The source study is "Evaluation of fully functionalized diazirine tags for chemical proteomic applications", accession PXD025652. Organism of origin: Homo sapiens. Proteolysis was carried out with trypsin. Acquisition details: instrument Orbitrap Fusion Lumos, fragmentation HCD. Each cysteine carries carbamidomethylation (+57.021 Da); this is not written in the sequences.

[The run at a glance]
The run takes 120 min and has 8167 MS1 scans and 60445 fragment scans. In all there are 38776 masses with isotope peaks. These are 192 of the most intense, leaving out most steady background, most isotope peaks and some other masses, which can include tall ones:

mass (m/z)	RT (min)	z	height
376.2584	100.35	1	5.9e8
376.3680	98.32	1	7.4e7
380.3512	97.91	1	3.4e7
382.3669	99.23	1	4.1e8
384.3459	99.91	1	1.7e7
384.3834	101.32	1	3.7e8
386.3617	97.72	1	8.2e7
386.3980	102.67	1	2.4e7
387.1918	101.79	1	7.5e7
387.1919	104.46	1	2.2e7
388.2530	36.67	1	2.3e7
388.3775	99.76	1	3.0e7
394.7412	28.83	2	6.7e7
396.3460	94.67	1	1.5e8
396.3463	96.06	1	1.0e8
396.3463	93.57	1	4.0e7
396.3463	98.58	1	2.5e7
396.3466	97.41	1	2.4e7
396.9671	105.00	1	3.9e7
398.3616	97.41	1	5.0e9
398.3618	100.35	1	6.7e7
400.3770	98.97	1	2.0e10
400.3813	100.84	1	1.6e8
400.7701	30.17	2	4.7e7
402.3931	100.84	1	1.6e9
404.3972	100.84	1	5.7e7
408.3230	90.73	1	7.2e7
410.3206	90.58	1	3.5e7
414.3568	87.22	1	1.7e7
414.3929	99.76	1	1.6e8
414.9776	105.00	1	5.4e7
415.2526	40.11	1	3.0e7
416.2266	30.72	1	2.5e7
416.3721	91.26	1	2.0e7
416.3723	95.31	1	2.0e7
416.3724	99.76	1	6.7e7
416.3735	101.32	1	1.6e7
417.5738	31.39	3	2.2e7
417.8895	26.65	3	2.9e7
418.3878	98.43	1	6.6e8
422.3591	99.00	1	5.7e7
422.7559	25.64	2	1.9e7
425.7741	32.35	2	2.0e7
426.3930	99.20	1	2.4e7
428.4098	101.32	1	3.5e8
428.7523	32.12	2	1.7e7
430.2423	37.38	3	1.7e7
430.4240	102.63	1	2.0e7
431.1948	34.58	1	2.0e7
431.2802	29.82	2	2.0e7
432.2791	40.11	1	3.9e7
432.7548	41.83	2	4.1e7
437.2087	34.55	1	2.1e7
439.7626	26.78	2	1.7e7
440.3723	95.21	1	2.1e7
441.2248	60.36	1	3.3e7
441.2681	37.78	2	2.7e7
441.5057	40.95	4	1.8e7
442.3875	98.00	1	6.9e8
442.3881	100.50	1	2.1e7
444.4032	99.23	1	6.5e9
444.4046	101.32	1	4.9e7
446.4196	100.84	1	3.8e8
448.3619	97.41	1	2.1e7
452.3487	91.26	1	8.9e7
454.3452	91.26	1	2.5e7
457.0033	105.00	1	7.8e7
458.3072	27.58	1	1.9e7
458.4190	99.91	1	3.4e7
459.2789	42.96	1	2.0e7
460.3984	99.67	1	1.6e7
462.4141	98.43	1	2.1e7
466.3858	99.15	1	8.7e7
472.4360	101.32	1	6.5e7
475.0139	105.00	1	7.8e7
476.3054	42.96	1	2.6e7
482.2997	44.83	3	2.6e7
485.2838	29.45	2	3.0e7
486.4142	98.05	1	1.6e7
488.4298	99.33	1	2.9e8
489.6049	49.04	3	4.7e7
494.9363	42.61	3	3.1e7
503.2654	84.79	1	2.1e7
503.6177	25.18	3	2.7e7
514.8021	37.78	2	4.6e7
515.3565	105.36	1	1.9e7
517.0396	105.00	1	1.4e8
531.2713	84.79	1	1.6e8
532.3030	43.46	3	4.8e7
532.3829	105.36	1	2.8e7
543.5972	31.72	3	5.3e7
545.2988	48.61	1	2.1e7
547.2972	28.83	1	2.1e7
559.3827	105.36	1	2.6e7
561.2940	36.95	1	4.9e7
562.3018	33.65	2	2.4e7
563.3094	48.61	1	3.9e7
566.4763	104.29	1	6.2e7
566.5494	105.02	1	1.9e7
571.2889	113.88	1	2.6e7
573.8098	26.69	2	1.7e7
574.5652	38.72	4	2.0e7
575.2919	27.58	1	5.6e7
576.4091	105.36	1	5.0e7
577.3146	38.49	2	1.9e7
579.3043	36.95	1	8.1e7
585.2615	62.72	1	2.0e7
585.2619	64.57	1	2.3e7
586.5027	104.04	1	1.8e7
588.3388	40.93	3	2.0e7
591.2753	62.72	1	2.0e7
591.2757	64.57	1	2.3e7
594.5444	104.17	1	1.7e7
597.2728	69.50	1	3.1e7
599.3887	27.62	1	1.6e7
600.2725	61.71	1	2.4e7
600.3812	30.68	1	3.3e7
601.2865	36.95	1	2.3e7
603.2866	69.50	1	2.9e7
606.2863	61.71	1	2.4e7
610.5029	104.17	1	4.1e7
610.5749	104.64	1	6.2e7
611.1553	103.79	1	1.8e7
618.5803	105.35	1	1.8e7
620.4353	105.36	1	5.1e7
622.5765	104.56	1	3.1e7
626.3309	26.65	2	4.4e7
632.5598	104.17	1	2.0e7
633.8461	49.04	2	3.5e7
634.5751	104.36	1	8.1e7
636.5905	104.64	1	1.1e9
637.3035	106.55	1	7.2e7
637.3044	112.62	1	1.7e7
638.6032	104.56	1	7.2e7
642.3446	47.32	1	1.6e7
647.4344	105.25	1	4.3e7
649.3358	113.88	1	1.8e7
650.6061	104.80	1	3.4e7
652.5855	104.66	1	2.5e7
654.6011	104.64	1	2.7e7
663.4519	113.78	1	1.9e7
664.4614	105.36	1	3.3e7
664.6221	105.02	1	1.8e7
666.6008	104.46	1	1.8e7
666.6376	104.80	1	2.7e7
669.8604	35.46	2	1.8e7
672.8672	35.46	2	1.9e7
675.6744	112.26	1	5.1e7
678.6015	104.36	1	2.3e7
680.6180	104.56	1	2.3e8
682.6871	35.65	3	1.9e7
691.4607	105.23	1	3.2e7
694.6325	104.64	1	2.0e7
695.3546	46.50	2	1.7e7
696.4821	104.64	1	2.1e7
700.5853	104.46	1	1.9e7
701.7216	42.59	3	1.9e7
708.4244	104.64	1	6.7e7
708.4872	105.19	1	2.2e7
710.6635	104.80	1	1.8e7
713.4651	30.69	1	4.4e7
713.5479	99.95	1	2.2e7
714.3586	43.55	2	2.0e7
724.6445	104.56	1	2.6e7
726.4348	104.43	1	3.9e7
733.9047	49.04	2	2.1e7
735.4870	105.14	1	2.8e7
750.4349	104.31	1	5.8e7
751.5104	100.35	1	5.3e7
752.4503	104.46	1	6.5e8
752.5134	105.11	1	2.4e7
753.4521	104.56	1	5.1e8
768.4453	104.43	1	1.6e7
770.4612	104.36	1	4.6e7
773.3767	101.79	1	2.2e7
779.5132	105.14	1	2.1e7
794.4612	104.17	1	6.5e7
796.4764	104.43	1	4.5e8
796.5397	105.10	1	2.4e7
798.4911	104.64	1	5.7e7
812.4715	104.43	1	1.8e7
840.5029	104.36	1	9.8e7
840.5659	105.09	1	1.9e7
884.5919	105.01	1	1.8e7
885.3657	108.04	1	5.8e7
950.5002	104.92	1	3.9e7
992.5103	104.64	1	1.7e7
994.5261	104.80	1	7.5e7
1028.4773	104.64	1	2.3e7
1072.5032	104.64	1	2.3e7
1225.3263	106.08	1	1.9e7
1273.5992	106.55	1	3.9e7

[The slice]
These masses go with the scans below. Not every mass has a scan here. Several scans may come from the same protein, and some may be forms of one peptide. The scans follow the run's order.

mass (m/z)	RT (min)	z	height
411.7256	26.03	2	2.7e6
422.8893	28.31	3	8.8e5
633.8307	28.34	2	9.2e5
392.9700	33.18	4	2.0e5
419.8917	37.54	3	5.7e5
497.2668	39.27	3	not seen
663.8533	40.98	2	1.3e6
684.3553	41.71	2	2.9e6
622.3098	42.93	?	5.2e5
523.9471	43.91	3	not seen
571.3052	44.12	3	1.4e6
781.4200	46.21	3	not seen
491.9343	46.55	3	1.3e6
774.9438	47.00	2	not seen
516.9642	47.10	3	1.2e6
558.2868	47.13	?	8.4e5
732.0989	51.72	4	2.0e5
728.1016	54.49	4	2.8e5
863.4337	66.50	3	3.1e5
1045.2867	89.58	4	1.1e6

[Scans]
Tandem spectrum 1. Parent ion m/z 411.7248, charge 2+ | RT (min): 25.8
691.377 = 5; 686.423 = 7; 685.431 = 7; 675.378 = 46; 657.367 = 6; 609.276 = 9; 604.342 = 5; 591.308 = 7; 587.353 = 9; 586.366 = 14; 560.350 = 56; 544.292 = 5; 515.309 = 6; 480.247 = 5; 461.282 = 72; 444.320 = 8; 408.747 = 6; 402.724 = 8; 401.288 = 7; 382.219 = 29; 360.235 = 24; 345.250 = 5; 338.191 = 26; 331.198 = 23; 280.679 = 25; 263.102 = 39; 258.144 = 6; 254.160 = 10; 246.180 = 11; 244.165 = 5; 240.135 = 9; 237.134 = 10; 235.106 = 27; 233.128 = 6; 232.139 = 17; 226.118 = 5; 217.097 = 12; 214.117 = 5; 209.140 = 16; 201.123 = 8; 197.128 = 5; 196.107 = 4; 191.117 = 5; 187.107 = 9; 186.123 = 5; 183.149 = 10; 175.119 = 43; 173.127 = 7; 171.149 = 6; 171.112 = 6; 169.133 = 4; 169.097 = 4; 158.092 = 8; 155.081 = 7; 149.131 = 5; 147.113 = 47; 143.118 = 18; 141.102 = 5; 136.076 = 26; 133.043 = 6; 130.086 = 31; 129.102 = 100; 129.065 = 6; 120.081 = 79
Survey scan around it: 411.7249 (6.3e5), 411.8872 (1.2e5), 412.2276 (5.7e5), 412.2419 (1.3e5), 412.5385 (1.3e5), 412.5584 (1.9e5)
Hits:
1. FDVTKGR (99%)
Source protein: Membrane-associated progesterone receptor component 1 (PGRMC1, O00264)
What each peak is:
- immonium F, 120.081
- y1-NH3+, 158.092
- int VT-CO, 173.127
- y1+, 175.119
- int KG, 186.123
- int VT, 201.123
- y2+, 232.139
- a2+, 235.106
- b2+, 263.102
- y5++, 280.679
- y6++, 338.191
- y3+, 360.235
- prec-H2O++, 402.724
- y4+, 461.282
- y5+, 560.350
- b5+, 591.308
- y6-H2O+, 657.367
- y6+, 675.378

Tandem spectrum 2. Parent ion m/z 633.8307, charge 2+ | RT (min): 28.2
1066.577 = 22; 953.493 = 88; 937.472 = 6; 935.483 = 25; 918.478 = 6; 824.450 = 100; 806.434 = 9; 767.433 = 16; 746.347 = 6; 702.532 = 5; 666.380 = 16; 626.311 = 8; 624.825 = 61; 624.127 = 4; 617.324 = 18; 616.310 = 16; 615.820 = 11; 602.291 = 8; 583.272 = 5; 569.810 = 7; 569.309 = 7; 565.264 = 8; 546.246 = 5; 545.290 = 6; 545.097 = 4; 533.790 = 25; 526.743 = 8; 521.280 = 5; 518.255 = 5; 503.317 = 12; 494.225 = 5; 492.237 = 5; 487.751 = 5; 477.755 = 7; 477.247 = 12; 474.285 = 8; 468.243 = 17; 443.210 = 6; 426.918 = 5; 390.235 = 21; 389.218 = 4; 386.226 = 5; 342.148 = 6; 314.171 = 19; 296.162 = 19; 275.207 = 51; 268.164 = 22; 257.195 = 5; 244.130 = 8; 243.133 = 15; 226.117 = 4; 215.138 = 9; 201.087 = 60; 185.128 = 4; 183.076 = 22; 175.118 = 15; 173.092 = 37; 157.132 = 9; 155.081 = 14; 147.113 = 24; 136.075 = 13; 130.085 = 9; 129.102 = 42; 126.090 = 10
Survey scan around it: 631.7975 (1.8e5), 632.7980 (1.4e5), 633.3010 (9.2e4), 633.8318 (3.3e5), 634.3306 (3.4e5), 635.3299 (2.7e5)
Hits:
1. EAIEGTYIDKK (99%)
Source protein: Small ribosomal subunit protein uS17 (RPS11, P62280)
What each peak is:
- y1-H2O+, 129.102
- y1-NH3+, 130.085
- immonium Y, 136.075
- y1+, 147.113
- int AI-CO, 157.132
- a2+, 173.092
- b2-H2O+, 183.076
- int AI, 185.128
- b2+, 201.087
- int IE-CO, 215.138
- int IE, 243.133
- int DK, 244.130
- y2-H2O+, 257.195
- y2+, 275.207
- b3-H2O+, 296.162
- b3+, 314.171
- y3+, 390.235
- b4+, 443.210
- y8-H2O++, 468.243
- y8++, 477.247
- y4+, 503.317
- y9++, 533.790
- y10++, 569.309
- y10++ isotope, 569.810
- b6-H2O+, 583.272
- prec-H2O++, 624.825
- y5+, 666.380
- y6+, 767.433
- y7-H2O+, 806.434
- y7+, 824.450
- y8-H2O+, 935.483
- y8+, 953.493
- y9+, 1066.577

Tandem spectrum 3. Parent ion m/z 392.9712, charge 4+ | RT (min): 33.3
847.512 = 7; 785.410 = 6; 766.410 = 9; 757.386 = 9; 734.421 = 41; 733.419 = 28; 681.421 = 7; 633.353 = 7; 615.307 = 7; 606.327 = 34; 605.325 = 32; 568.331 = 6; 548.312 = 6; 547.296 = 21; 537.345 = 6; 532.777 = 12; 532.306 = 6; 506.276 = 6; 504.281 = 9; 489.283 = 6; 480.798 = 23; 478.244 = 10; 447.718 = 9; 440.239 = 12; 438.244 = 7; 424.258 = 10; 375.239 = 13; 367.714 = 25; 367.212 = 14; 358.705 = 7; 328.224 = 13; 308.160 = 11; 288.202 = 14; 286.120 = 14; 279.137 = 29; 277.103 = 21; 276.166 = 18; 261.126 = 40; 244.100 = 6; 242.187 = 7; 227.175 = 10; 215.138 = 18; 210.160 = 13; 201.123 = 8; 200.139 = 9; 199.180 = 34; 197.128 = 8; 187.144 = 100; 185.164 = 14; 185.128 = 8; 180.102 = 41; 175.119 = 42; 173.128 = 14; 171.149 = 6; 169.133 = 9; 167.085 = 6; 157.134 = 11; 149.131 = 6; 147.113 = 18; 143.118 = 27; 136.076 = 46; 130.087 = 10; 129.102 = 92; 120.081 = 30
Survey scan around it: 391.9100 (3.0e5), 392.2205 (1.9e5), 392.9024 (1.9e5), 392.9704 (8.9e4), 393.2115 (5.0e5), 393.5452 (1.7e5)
Hits:
1. YPVNSVNILKAHGR via the M+1 peak (45%)
2. YPVNSVN[Deamidated]ILKAHGR (5%)
Source protein: T-complex protein 1 subunit alpha (TCP1, P17987), if the peptide is right
What each peak is for the first candidate:
- immonium Y, 136.076
- y1+, 175.119
- b2+, 261.126
- y4+, 440.239
- y5+, 568.331
- y6+, 681.421

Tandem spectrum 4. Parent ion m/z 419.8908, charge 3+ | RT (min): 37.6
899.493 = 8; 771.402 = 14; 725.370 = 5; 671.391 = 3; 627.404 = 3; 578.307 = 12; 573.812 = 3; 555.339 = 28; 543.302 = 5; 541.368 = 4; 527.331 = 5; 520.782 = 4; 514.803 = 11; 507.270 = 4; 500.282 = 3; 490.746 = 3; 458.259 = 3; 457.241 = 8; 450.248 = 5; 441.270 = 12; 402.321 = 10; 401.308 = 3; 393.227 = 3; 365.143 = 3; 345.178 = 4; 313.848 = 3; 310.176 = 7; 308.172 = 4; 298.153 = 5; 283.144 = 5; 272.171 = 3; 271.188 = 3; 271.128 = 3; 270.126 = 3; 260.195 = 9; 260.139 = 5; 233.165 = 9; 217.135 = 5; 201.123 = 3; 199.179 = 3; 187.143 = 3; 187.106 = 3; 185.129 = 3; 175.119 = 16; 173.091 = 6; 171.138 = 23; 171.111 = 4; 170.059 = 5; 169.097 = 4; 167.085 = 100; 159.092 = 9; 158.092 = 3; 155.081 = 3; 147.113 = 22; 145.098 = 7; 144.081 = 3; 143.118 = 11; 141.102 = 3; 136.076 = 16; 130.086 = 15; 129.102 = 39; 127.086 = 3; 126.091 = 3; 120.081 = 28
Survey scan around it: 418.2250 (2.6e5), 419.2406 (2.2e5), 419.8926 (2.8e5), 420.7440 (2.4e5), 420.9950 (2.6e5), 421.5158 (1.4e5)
Hits:
1. ATWKSNYFLK (99%)
Source protein: Large ribosomal subunit protein uL10 (RPLP0, P05388) (or a close relative)
What each peak is:
- immonium F, 120.081
- y1-H2O+, 129.102
- y1-NH3+, 130.086
- immonium Y, 136.076
- a2+, 145.098
- y1+, 147.113
- b2-H2O+, 155.081
- immonium W, 159.092
- b2+, 173.091
- y2+, 260.195
- int SNY, 365.143
- y7++, 450.248
- y8++, 543.302
- y6+, 771.402
- y7+, 899.493

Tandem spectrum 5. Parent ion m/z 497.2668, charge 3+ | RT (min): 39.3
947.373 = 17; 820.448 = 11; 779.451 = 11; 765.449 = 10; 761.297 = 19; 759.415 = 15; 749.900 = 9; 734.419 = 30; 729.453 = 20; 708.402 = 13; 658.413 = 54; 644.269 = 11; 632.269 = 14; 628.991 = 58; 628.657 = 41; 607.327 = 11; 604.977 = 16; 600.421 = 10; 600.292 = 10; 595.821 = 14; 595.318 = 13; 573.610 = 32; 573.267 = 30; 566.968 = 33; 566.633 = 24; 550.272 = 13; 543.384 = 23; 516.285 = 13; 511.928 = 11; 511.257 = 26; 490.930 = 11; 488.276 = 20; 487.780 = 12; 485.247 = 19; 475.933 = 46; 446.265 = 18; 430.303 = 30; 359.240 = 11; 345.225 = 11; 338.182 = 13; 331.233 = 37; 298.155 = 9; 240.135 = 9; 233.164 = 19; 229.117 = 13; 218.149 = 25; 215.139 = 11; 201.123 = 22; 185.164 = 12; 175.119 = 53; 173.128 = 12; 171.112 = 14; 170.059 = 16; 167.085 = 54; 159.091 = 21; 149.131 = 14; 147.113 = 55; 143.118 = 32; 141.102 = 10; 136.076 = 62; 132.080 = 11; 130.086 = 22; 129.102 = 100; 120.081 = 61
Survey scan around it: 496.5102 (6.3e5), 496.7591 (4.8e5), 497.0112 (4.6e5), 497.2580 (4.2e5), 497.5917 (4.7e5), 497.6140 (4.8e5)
Hits:
1. HDDYLVM[Oxidation]LKAIR (85%)
Source protein: RNA transcription, translation and transport factor protein (RTRAF, Q9Y224)
What each peak is:
- immonium Y, 136.076
- y1+, 175.119
- y3+, 359.240
- prec-CH4SO+++, 475.933
- y5+, 600.421
- b5+, 644.269
Probably co-isolated: WKDSDEADLVLAK (3+, m/z 497.25): y1+ 147.113, y2+ 218.149, y3+ 331.233, y4+ 430.303, y5+ 543.384, b5+ 632.269, y6+ 658.413, y7+ 729.453, b8+ 947.373

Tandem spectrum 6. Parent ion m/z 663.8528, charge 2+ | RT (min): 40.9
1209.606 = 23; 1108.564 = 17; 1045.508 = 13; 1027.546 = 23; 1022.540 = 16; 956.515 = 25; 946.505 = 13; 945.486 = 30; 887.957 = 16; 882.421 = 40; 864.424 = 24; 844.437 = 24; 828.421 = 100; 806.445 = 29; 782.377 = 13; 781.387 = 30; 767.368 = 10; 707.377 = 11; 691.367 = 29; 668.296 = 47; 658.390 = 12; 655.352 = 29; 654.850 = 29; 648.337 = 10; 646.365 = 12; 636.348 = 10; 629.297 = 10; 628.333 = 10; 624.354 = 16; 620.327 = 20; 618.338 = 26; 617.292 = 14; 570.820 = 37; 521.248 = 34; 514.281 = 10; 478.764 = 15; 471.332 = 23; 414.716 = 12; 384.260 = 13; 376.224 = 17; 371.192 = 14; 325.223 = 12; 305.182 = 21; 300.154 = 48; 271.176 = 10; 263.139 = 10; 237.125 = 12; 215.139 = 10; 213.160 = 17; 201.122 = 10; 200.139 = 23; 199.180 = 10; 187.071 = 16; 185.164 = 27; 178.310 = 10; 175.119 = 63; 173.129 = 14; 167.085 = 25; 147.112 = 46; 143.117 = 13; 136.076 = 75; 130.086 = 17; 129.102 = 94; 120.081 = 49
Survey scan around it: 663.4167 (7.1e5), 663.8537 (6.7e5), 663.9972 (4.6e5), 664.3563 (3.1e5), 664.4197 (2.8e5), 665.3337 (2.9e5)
Hits:
1. GELAKHAVSEGTK (99%)
Source protein: Histone H2B type 1-H (H2BC9, Q93079) (or a close relative)
What each peak is:
- y1-H2O+, 129.102
- y1-NH3+, 130.086
- y1+, 147.112
- b2+, 187.071
- int AK, 200.139
- b3+, 300.154
- y3+, 305.182
- b4+, 371.192
- y8++, 414.716
- y9++, 478.764
- y10++, 514.281
- y5+, 521.248
- y11++, 570.820
- b6-H2O+, 618.338
- y6+, 620.327
- b6+, 636.348
- prec-H2O++, 654.850
- prec-NH3++, 655.352
- y7+, 691.367
- b7+, 707.377
- b8+, 806.445
- y8+, 828.421
- y9+, 956.515
- b10+, 1022.540
- y10+, 1027.546

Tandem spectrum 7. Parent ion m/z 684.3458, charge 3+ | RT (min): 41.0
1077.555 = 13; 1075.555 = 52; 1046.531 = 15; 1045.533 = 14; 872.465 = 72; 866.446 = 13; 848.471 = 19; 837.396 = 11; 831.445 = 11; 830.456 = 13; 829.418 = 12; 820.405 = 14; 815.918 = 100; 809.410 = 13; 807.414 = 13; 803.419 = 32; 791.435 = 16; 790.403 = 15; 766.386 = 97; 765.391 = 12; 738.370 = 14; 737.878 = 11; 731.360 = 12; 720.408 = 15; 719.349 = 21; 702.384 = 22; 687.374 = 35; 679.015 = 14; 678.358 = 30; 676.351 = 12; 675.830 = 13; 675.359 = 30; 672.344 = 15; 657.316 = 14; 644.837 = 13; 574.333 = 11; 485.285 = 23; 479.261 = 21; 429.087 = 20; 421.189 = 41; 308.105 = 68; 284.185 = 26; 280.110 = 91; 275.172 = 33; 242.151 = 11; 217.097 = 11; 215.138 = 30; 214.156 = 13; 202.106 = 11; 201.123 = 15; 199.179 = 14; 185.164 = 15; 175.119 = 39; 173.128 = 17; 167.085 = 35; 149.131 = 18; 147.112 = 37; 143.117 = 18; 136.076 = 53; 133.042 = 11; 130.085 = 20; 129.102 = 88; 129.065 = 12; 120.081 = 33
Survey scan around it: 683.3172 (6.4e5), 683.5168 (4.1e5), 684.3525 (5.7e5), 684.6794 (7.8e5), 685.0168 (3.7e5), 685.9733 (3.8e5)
Hits:
1. CFIVGADNVGSKQMQQIR (99%)
Source protein: Large ribosomal subunit protein uL10 (RPLP0, P05388) (or a close relative)
What each peak is:
- immonium F, 120.081
- int GA, 129.065
- a1+, 133.042
- y1+, 175.119
- int QI-CO, 214.156
- int QI, 242.151
- a2+, 280.110
- b2+, 308.105
- b3+, 421.189
- y11++, 644.837
- y5+, 675.359
- y13++, 737.878
- y14++, 766.386
- y6+, 803.419
- y15-NH3++, 807.414
- y15++, 815.918
- y16++, 872.465
- y9+, 1075.555

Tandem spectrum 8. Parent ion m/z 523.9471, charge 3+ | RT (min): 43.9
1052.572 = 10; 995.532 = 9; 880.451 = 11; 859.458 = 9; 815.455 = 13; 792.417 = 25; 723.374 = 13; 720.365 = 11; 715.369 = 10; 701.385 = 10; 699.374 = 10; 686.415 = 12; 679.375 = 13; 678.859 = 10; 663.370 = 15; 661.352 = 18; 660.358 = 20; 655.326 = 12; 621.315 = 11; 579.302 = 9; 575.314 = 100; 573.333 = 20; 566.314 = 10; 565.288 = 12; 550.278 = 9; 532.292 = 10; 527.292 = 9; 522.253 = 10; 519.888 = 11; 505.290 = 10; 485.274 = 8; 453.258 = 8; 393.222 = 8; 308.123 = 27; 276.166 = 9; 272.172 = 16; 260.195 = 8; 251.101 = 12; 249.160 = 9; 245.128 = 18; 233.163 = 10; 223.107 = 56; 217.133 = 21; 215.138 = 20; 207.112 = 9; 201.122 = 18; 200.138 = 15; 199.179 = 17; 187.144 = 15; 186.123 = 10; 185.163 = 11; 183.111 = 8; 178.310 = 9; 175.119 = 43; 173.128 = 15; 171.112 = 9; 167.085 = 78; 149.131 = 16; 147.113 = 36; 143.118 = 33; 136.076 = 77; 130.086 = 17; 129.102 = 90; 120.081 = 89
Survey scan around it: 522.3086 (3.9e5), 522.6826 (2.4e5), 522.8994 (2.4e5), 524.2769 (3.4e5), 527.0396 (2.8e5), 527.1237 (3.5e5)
Hits:
1. SYGIPFIETSAKTR (99%)
Source protein: GTPase KRas (KRAS, P01116) (or a close relative)
What each peak is:
- immonium F, 120.081
- immonium Y, 136.076
- y1+, 175.119
- a2+, 223.107
- b2+, 251.101
- y2+, 276.166
- b3+, 308.123
- y8++, 453.258
- y10-H2O++, 566.314
- y10++, 575.314
- y12++, 660.358
- y6+, 663.370
- y7+, 792.417
- y9+, 1052.572

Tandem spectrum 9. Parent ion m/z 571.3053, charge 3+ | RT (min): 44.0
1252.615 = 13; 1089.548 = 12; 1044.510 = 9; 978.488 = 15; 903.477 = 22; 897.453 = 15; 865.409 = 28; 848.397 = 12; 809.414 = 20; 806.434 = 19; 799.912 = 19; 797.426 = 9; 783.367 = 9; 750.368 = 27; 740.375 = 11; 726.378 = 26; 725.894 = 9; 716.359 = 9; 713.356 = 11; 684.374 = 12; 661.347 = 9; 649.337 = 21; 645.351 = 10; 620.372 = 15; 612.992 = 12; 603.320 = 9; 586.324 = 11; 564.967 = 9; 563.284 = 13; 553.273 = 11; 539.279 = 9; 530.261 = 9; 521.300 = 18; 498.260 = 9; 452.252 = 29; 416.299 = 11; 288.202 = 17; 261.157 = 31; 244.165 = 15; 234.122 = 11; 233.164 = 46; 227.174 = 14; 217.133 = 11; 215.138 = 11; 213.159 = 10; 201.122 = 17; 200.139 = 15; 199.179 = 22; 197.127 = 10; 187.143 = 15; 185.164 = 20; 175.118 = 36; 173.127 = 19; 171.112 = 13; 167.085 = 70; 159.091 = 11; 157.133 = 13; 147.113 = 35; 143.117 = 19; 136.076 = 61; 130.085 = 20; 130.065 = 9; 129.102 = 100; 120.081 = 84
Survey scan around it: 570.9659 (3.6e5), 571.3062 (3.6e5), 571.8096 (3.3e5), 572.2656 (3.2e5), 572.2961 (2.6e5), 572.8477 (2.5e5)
Hits:
1. LFAKYGEPGEVFINK (99%)
Source protein: Splicing factor, proline- and glutamine-rich (SFPQ, P23246)
What each peak is:
- immonium F, 120.081
- y1-H2O+, 129.102
- y1-NH3+, 130.085
- immonium Y, 136.076
- y1+, 147.113
- a2+, 233.164
- b2+, 261.157
- y8++, 452.252
- y4+, 521.300
- int PGEVF, 530.261
- y5+, 620.372
- b13++, 726.378
- y14++, 799.912
- y7+, 806.434
- b7+, 809.414
- y8+, 903.477
- y10+, 1089.548
- y11+, 1252.615

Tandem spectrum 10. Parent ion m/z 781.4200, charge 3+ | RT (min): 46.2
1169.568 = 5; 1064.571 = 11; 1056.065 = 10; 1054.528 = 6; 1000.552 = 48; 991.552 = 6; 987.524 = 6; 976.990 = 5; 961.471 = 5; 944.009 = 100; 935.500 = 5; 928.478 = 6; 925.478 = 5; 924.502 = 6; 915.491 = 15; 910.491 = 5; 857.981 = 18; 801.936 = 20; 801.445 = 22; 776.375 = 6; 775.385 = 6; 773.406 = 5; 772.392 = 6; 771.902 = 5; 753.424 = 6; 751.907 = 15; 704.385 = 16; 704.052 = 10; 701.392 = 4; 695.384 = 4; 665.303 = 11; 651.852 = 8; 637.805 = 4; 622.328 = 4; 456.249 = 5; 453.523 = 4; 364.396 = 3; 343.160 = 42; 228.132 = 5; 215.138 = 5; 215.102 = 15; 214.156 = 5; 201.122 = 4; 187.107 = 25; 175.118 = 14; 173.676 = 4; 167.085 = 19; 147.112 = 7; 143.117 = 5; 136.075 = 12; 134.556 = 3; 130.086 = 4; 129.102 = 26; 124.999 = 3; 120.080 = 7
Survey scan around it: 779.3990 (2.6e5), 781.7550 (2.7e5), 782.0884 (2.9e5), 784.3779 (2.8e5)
Hits:
1. DVQIGDIVTVGECRPLSKTVR (99%)
Source protein: Small ribosomal subunit protein uS17 (RPS11, P62280)
What each peak is:
- y1+, 175.118
- a2+, 187.107
- int VT, 201.122
- b2+, 215.102
- int VQ, 228.132
- b3+, 343.160
- b4+, 456.249
- y11++, 651.852
- y12++, 701.392
- y13++, 751.907
- y14++, 801.445
- y15++, 857.981
- y16++, 915.491
- y17-NH3++, 935.500
- y17++, 944.009
- y18-H2O++, 991.552
- y18++, 1000.552
- y19-NH3++, 1056.065
- y19++, 1064.571

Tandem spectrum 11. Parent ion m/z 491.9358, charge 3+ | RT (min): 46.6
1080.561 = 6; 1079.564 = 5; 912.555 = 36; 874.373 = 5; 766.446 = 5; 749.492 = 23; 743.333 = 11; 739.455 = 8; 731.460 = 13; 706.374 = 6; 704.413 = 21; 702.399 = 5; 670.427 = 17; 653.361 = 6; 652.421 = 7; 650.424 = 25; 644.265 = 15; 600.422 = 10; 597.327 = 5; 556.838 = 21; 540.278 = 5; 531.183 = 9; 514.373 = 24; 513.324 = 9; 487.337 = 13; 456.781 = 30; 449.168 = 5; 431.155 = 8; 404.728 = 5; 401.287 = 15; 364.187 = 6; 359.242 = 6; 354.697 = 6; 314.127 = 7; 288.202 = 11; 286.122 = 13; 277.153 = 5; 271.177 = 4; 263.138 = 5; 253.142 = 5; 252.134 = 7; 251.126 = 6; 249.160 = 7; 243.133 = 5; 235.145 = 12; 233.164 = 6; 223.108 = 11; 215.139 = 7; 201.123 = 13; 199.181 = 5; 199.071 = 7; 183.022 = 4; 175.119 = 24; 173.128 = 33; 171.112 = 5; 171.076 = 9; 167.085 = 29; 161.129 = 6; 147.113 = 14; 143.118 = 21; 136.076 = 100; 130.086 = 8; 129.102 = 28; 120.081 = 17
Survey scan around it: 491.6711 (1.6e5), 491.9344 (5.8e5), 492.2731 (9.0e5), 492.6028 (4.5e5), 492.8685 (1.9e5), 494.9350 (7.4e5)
Relative to scan 5, this peptide measures about 15.99 Da lighter. The peaks in common include that scan's b5+, y1+, y3+ and y5+.
Hits:
1. HDDYLVMLKAIR (99%)
Source protein: RNA transcription, translation and transport factor protein (RTRAF, Q9Y224)
What each peak is:
- immonium Y, 136.076
- y1+, 175.119
- y2-NH3+, 271.177
- y2+, 288.202
- y3+, 359.242
- y4+, 487.337
- b4+, 531.183
- y5+, 600.422
- b5+, 644.265
- y6+, 731.460
- b6+, 743.333
- b7+, 874.373

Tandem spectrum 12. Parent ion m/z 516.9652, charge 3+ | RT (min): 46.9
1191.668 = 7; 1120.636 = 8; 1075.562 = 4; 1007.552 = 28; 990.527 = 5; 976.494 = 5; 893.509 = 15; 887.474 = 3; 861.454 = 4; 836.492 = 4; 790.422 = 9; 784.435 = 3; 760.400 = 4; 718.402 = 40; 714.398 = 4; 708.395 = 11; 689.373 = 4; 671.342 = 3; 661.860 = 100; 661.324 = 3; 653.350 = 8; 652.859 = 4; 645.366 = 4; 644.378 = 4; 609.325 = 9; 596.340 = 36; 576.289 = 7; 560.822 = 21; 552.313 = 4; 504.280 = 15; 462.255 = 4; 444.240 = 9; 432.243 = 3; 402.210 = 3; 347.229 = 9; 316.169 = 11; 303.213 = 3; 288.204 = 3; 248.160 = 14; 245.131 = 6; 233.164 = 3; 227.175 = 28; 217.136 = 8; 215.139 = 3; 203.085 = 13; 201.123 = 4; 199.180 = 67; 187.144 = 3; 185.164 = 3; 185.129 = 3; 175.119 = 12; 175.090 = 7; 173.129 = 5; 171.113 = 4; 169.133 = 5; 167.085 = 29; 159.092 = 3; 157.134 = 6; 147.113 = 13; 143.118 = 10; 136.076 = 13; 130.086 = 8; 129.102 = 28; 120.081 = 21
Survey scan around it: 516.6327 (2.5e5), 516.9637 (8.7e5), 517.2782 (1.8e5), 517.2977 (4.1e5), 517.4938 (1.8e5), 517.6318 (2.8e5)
Hits:
1. ILMAINGKVFDVTK (99%)
Source protein: Membrane-associated progesterone receptor component 1 (PGRMC1, O00264)
What each peak is:
- immonium F, 120.081
- y1-H2O+, 129.102
- y1-NH3+, 130.086
- y1+, 147.113
- int AI-CO, 157.134
- int VT-CO, 173.129
- int MA-CO, 175.090
- int AI, 185.129
- a2+, 199.180
- int VT, 201.123
- int MA, 203.085
- int LM-CO, 217.136
- b2+, 227.175
- int LM, 245.131
- y2+, 248.160
- int LMA, 316.169
- y3+, 347.229
- y4+, 462.255
- y9++, 504.280
- y10-NH3++, 552.313
- y10++, 560.822
- y11++, 596.340
- y5+, 609.325
- y12-H2O++, 652.859
- y12-NH3++, 653.350
- y12++, 661.860
- y6+, 708.395
- y13++, 718.402
- y7+, 836.492
- y8+, 893.509
- y9-NH3+, 990.527
- y9+, 1007.552
- y10+, 1120.636
- y11+, 1191.668

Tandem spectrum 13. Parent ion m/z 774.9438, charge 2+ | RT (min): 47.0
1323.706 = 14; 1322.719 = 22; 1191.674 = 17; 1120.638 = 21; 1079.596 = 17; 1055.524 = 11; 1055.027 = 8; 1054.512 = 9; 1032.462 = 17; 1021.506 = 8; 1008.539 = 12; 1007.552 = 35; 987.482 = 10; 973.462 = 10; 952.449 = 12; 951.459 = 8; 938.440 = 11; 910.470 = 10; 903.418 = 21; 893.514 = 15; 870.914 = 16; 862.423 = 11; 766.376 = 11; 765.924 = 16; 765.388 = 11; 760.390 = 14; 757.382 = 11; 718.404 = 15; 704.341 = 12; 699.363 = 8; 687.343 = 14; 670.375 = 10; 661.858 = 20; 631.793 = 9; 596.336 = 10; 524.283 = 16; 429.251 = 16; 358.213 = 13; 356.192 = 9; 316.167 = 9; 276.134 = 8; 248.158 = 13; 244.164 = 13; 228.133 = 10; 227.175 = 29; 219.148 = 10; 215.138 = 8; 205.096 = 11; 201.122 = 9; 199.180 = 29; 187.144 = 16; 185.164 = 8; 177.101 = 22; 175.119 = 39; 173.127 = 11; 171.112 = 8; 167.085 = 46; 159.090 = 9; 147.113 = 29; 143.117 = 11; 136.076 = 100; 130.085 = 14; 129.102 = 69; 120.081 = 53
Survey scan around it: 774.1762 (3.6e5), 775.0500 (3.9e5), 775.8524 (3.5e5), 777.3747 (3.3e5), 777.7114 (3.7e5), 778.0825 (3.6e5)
Same neutral mass as scan 12, at another charge and at about the same time. The peaks in common include that scan's y2+, y8+, y9+, y10+, y11+, y11++, y12++ and y13++.
Hits:
1. ILMAINGKVFDVTK (99%)
Source protein: Membrane-associated progesterone receptor component 1 (PGRMC1, O00264)
What each peak is:
- immonium F, 120.081
- y1-H2O+, 129.102
- y1-NH3+, 130.085
- y1+, 147.113
- a2+, 199.180
- b2+, 227.175
- y2+, 248.158
- int LMA, 316.167
- int AING, 356.192
- b3+, 358.213
- b4+, 429.251
- y11++, 596.336
- y12++, 661.858
- y13++, 718.404
- prec-H2O++, 765.924
- y8+, 893.514
- y9+, 1007.552
- y10+, 1120.638
- y11+, 1191.674
- y12+, 1322.719

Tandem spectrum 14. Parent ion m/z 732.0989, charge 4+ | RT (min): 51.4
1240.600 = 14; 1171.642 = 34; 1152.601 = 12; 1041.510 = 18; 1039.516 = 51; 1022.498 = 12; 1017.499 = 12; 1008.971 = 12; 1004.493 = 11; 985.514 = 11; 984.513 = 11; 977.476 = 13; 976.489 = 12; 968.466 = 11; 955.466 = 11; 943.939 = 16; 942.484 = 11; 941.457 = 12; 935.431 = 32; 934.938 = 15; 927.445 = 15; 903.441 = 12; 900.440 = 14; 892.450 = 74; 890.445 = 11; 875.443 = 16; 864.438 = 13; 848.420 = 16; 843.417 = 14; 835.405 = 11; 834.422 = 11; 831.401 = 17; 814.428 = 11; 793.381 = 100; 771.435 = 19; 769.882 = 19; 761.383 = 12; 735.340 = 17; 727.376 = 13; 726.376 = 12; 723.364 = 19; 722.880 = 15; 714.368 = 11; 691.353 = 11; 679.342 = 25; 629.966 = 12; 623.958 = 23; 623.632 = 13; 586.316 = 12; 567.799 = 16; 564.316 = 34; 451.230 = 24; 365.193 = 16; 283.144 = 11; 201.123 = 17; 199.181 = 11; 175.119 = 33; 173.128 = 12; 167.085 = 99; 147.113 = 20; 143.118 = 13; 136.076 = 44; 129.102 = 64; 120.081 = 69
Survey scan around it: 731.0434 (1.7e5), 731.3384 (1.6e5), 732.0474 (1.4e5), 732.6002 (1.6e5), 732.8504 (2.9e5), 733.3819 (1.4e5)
Hits:
1. QVHPDTGISSKAM[Oxidation]GIM[Oxidation]NSFVNDIFER (99%)
Source protein: Histone H2B type 1-H (H2BC9, Q93079) (or a close relative)
What each peak is:
- immonium F, 120.081
- int IS-CO, 173.128
- y1+, 175.119
- int IS, 201.123
- b3+, 365.193
- y3+, 451.230
- y4+, 564.316
- y5+, 679.342
- b7+, 735.340
- b15-NH3++, 761.383
- b15++, 769.882
- y6+, 793.381
- b8-NH3+, 831.401
- b8+, 848.420
- y7+, 892.450
- b18-H2O++, 934.938
- b18-NH3++, 935.431
- b18++, 943.939
- b10-H2O+, 1004.493
- b19-NH3++, 1008.971
- b10+, 1022.498
- y8+, 1039.516
- y10+, 1240.600

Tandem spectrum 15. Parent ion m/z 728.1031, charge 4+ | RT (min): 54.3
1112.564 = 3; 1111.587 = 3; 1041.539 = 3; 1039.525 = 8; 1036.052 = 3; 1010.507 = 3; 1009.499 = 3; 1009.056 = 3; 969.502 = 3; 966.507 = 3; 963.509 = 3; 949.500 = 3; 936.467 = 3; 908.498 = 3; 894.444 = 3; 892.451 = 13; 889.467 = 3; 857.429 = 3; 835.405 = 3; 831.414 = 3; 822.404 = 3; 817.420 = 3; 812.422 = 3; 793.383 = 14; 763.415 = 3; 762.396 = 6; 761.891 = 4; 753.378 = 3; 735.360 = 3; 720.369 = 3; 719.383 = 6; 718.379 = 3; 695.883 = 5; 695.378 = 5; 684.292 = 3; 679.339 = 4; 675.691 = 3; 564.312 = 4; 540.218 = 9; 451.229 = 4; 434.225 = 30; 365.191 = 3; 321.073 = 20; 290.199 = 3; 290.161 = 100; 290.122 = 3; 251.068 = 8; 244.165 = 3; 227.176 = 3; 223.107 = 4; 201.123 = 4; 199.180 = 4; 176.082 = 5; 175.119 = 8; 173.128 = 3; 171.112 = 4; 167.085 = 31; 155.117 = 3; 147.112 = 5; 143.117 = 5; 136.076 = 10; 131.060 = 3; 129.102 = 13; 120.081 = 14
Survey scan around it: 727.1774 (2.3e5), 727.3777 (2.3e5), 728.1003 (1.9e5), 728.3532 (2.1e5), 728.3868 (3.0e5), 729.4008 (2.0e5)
Against scan 14, the neutral mass is about 15.98 Da lighter. Recurring here: that scan's b3+, y1+, y3+, y4+, y5+, y6+, y7+ and y8+. Shifted by that mass, divided by the ion's charge: scan 14's b15++ to 761.891.
Hits:
1. QVHPDTGISSKAMGIM[Oxidation]NSFVNDIFER (75%)
2. QVHPDTGISSKAM[Oxidation]GIMNSFVNDIFER (10%)
Source protein: Histone H2B type 1-H (H2BC9, Q93079) (or a close relative)
What each peak is for the first candidate:
- immonium F, 120.081
- y1+, 175.119
- b3+, 365.191
- y3+, 451.229
- y4+, 564.312
- y5+, 679.339
- b15-NH3++, 753.378
- b15++, 761.891
- b15++ isotope, 762.396
- y6+, 793.383
- b16++, 835.405
- y7+, 892.451
- y8+, 1039.525

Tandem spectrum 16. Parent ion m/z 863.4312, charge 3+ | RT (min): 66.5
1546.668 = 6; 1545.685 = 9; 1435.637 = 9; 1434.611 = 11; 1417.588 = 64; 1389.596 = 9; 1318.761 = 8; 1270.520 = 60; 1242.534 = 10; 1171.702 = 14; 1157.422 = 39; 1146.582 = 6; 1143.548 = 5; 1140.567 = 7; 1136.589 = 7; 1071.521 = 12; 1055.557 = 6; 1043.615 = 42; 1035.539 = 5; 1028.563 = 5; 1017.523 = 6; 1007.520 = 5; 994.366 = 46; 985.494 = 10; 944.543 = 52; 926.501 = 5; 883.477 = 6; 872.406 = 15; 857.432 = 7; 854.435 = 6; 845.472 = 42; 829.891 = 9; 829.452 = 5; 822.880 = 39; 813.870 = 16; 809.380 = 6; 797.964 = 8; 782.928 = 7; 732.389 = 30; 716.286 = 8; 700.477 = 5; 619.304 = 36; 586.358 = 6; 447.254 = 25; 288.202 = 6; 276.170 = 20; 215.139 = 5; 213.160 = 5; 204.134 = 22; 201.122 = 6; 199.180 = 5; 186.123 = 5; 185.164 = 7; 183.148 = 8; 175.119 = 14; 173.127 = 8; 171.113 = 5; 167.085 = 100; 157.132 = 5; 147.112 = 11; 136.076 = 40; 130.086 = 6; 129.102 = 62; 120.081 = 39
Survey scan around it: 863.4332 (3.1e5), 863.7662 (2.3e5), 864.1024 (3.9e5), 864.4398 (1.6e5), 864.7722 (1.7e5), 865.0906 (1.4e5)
Hits:
1. [Acetyl]-GTRDDEYDYLFKVVLIGDSGVGK (99%)
Source protein: Ras-related protein Rab-11B (RAB11B, Q15907) (or a close relative)
What each peak is:
- immonium F, 120.081
- y1-H2O+, 129.102
- y1-NH3+, 130.086
- immonium Y, 136.076
- y1+, 147.112
- int IG, 171.113
- int VL-CO, 185.164
- y2-H2O+, 186.123
- y2+, 204.134
- int VL, 213.160
- int FK, 276.170
- y5+, 447.254
- y12++, 586.358
- y7+, 619.304
- b6+, 716.286
- y8+, 732.389
- y15++, 797.964
- b13-H2O++, 813.870
- b13++, 822.880
- y9+, 845.472
- prec-H2O+++, 857.432
- b14++, 872.406
- y10+, 944.543
- b16++, 985.494
- b8+, 994.366
- y11+, 1043.615
- b18++, 1071.521
- b20++, 1143.548
- b9+, 1157.422
- y12+, 1171.702
- b10+, 1270.520
- y13+, 1318.761
- a11+, 1389.596
- b11+, 1417.588
- b12+, 1545.685

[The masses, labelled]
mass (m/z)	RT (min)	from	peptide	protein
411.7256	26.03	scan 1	FDVTKGR	PGRMC1
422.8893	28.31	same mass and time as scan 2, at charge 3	EAIEGTYIDKK	RPS11
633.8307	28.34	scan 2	EAIEGTYIDKK	RPS11
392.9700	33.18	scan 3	YPVNSVNILKAHGR via the M+1 peak (only a guess)	TCP1, if the peptide is right
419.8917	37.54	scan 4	ATWKSNYFLK	RPLP0 (or a close relative)
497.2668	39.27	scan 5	HDDYLVM[Oxidation]LKAIR	RTRAF
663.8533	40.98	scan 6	GELAKHAVSEGTK	H2BC9 (or a close relative)
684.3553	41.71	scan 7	CFIVGADNVGSKQMQQIR	RPLP0 (or a close relative)
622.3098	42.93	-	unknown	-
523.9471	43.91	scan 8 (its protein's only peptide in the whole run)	SYGIPFIETSAKTR	KRAS (or a close relative) (rests on one peptide)
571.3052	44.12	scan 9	LFAKYGEPGEVFINK	SFPQ
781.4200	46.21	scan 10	DVQIGDIVTVGECRPLSKTVR	RPS11
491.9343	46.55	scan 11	HDDYLVMLKAIR	RTRAF
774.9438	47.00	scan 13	ILMAINGKVFDVTK	PGRMC1
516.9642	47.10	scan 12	ILMAINGKVFDVTK	PGRMC1
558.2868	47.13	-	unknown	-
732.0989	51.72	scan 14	QVHPDTGISSKAM[Oxidation]GIM[Oxidation]NSFVNDIFER	H2BC9 (or a close relative)
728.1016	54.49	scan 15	QVHPDTGISSKAMGIM[Oxidation]NSFVNDIFER (site uncertain)	H2BC9 (or a close relative)
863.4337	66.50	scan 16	[Acetyl]-GTRDDEYDYLFKVVLIGDSGVGK	RAB11B (or a close relative)
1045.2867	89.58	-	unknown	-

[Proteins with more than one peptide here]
- Scans 1, 12 and 13: 2 peptides of Membrane-associated progesterone receptor component 1 (PGRMC1, O00264). These scans cover residues 89-104 of its 195 residues.
- Scans 2 and 10: 2 peptides of Small ribosomal subunit protein uS17 (RPS11, P62280). These scans cover residues 49-59 and 119-139 of its 158 residues.
- Scans 4 and 7: 2 peptides of Large ribosomal subunit protein uL10 (RPLP0, P05388). These scans cover residues 7-16 and 27-44 of its 317 residues. Each could also come from a close relative.
- Scans 6, 14 and 15: 2 peptides of Histone H2B type 1-H (H2BC9, Q93079). These scans cover residues 48-73 and 105-117 of its 126 residues. Each could also come from a close relative.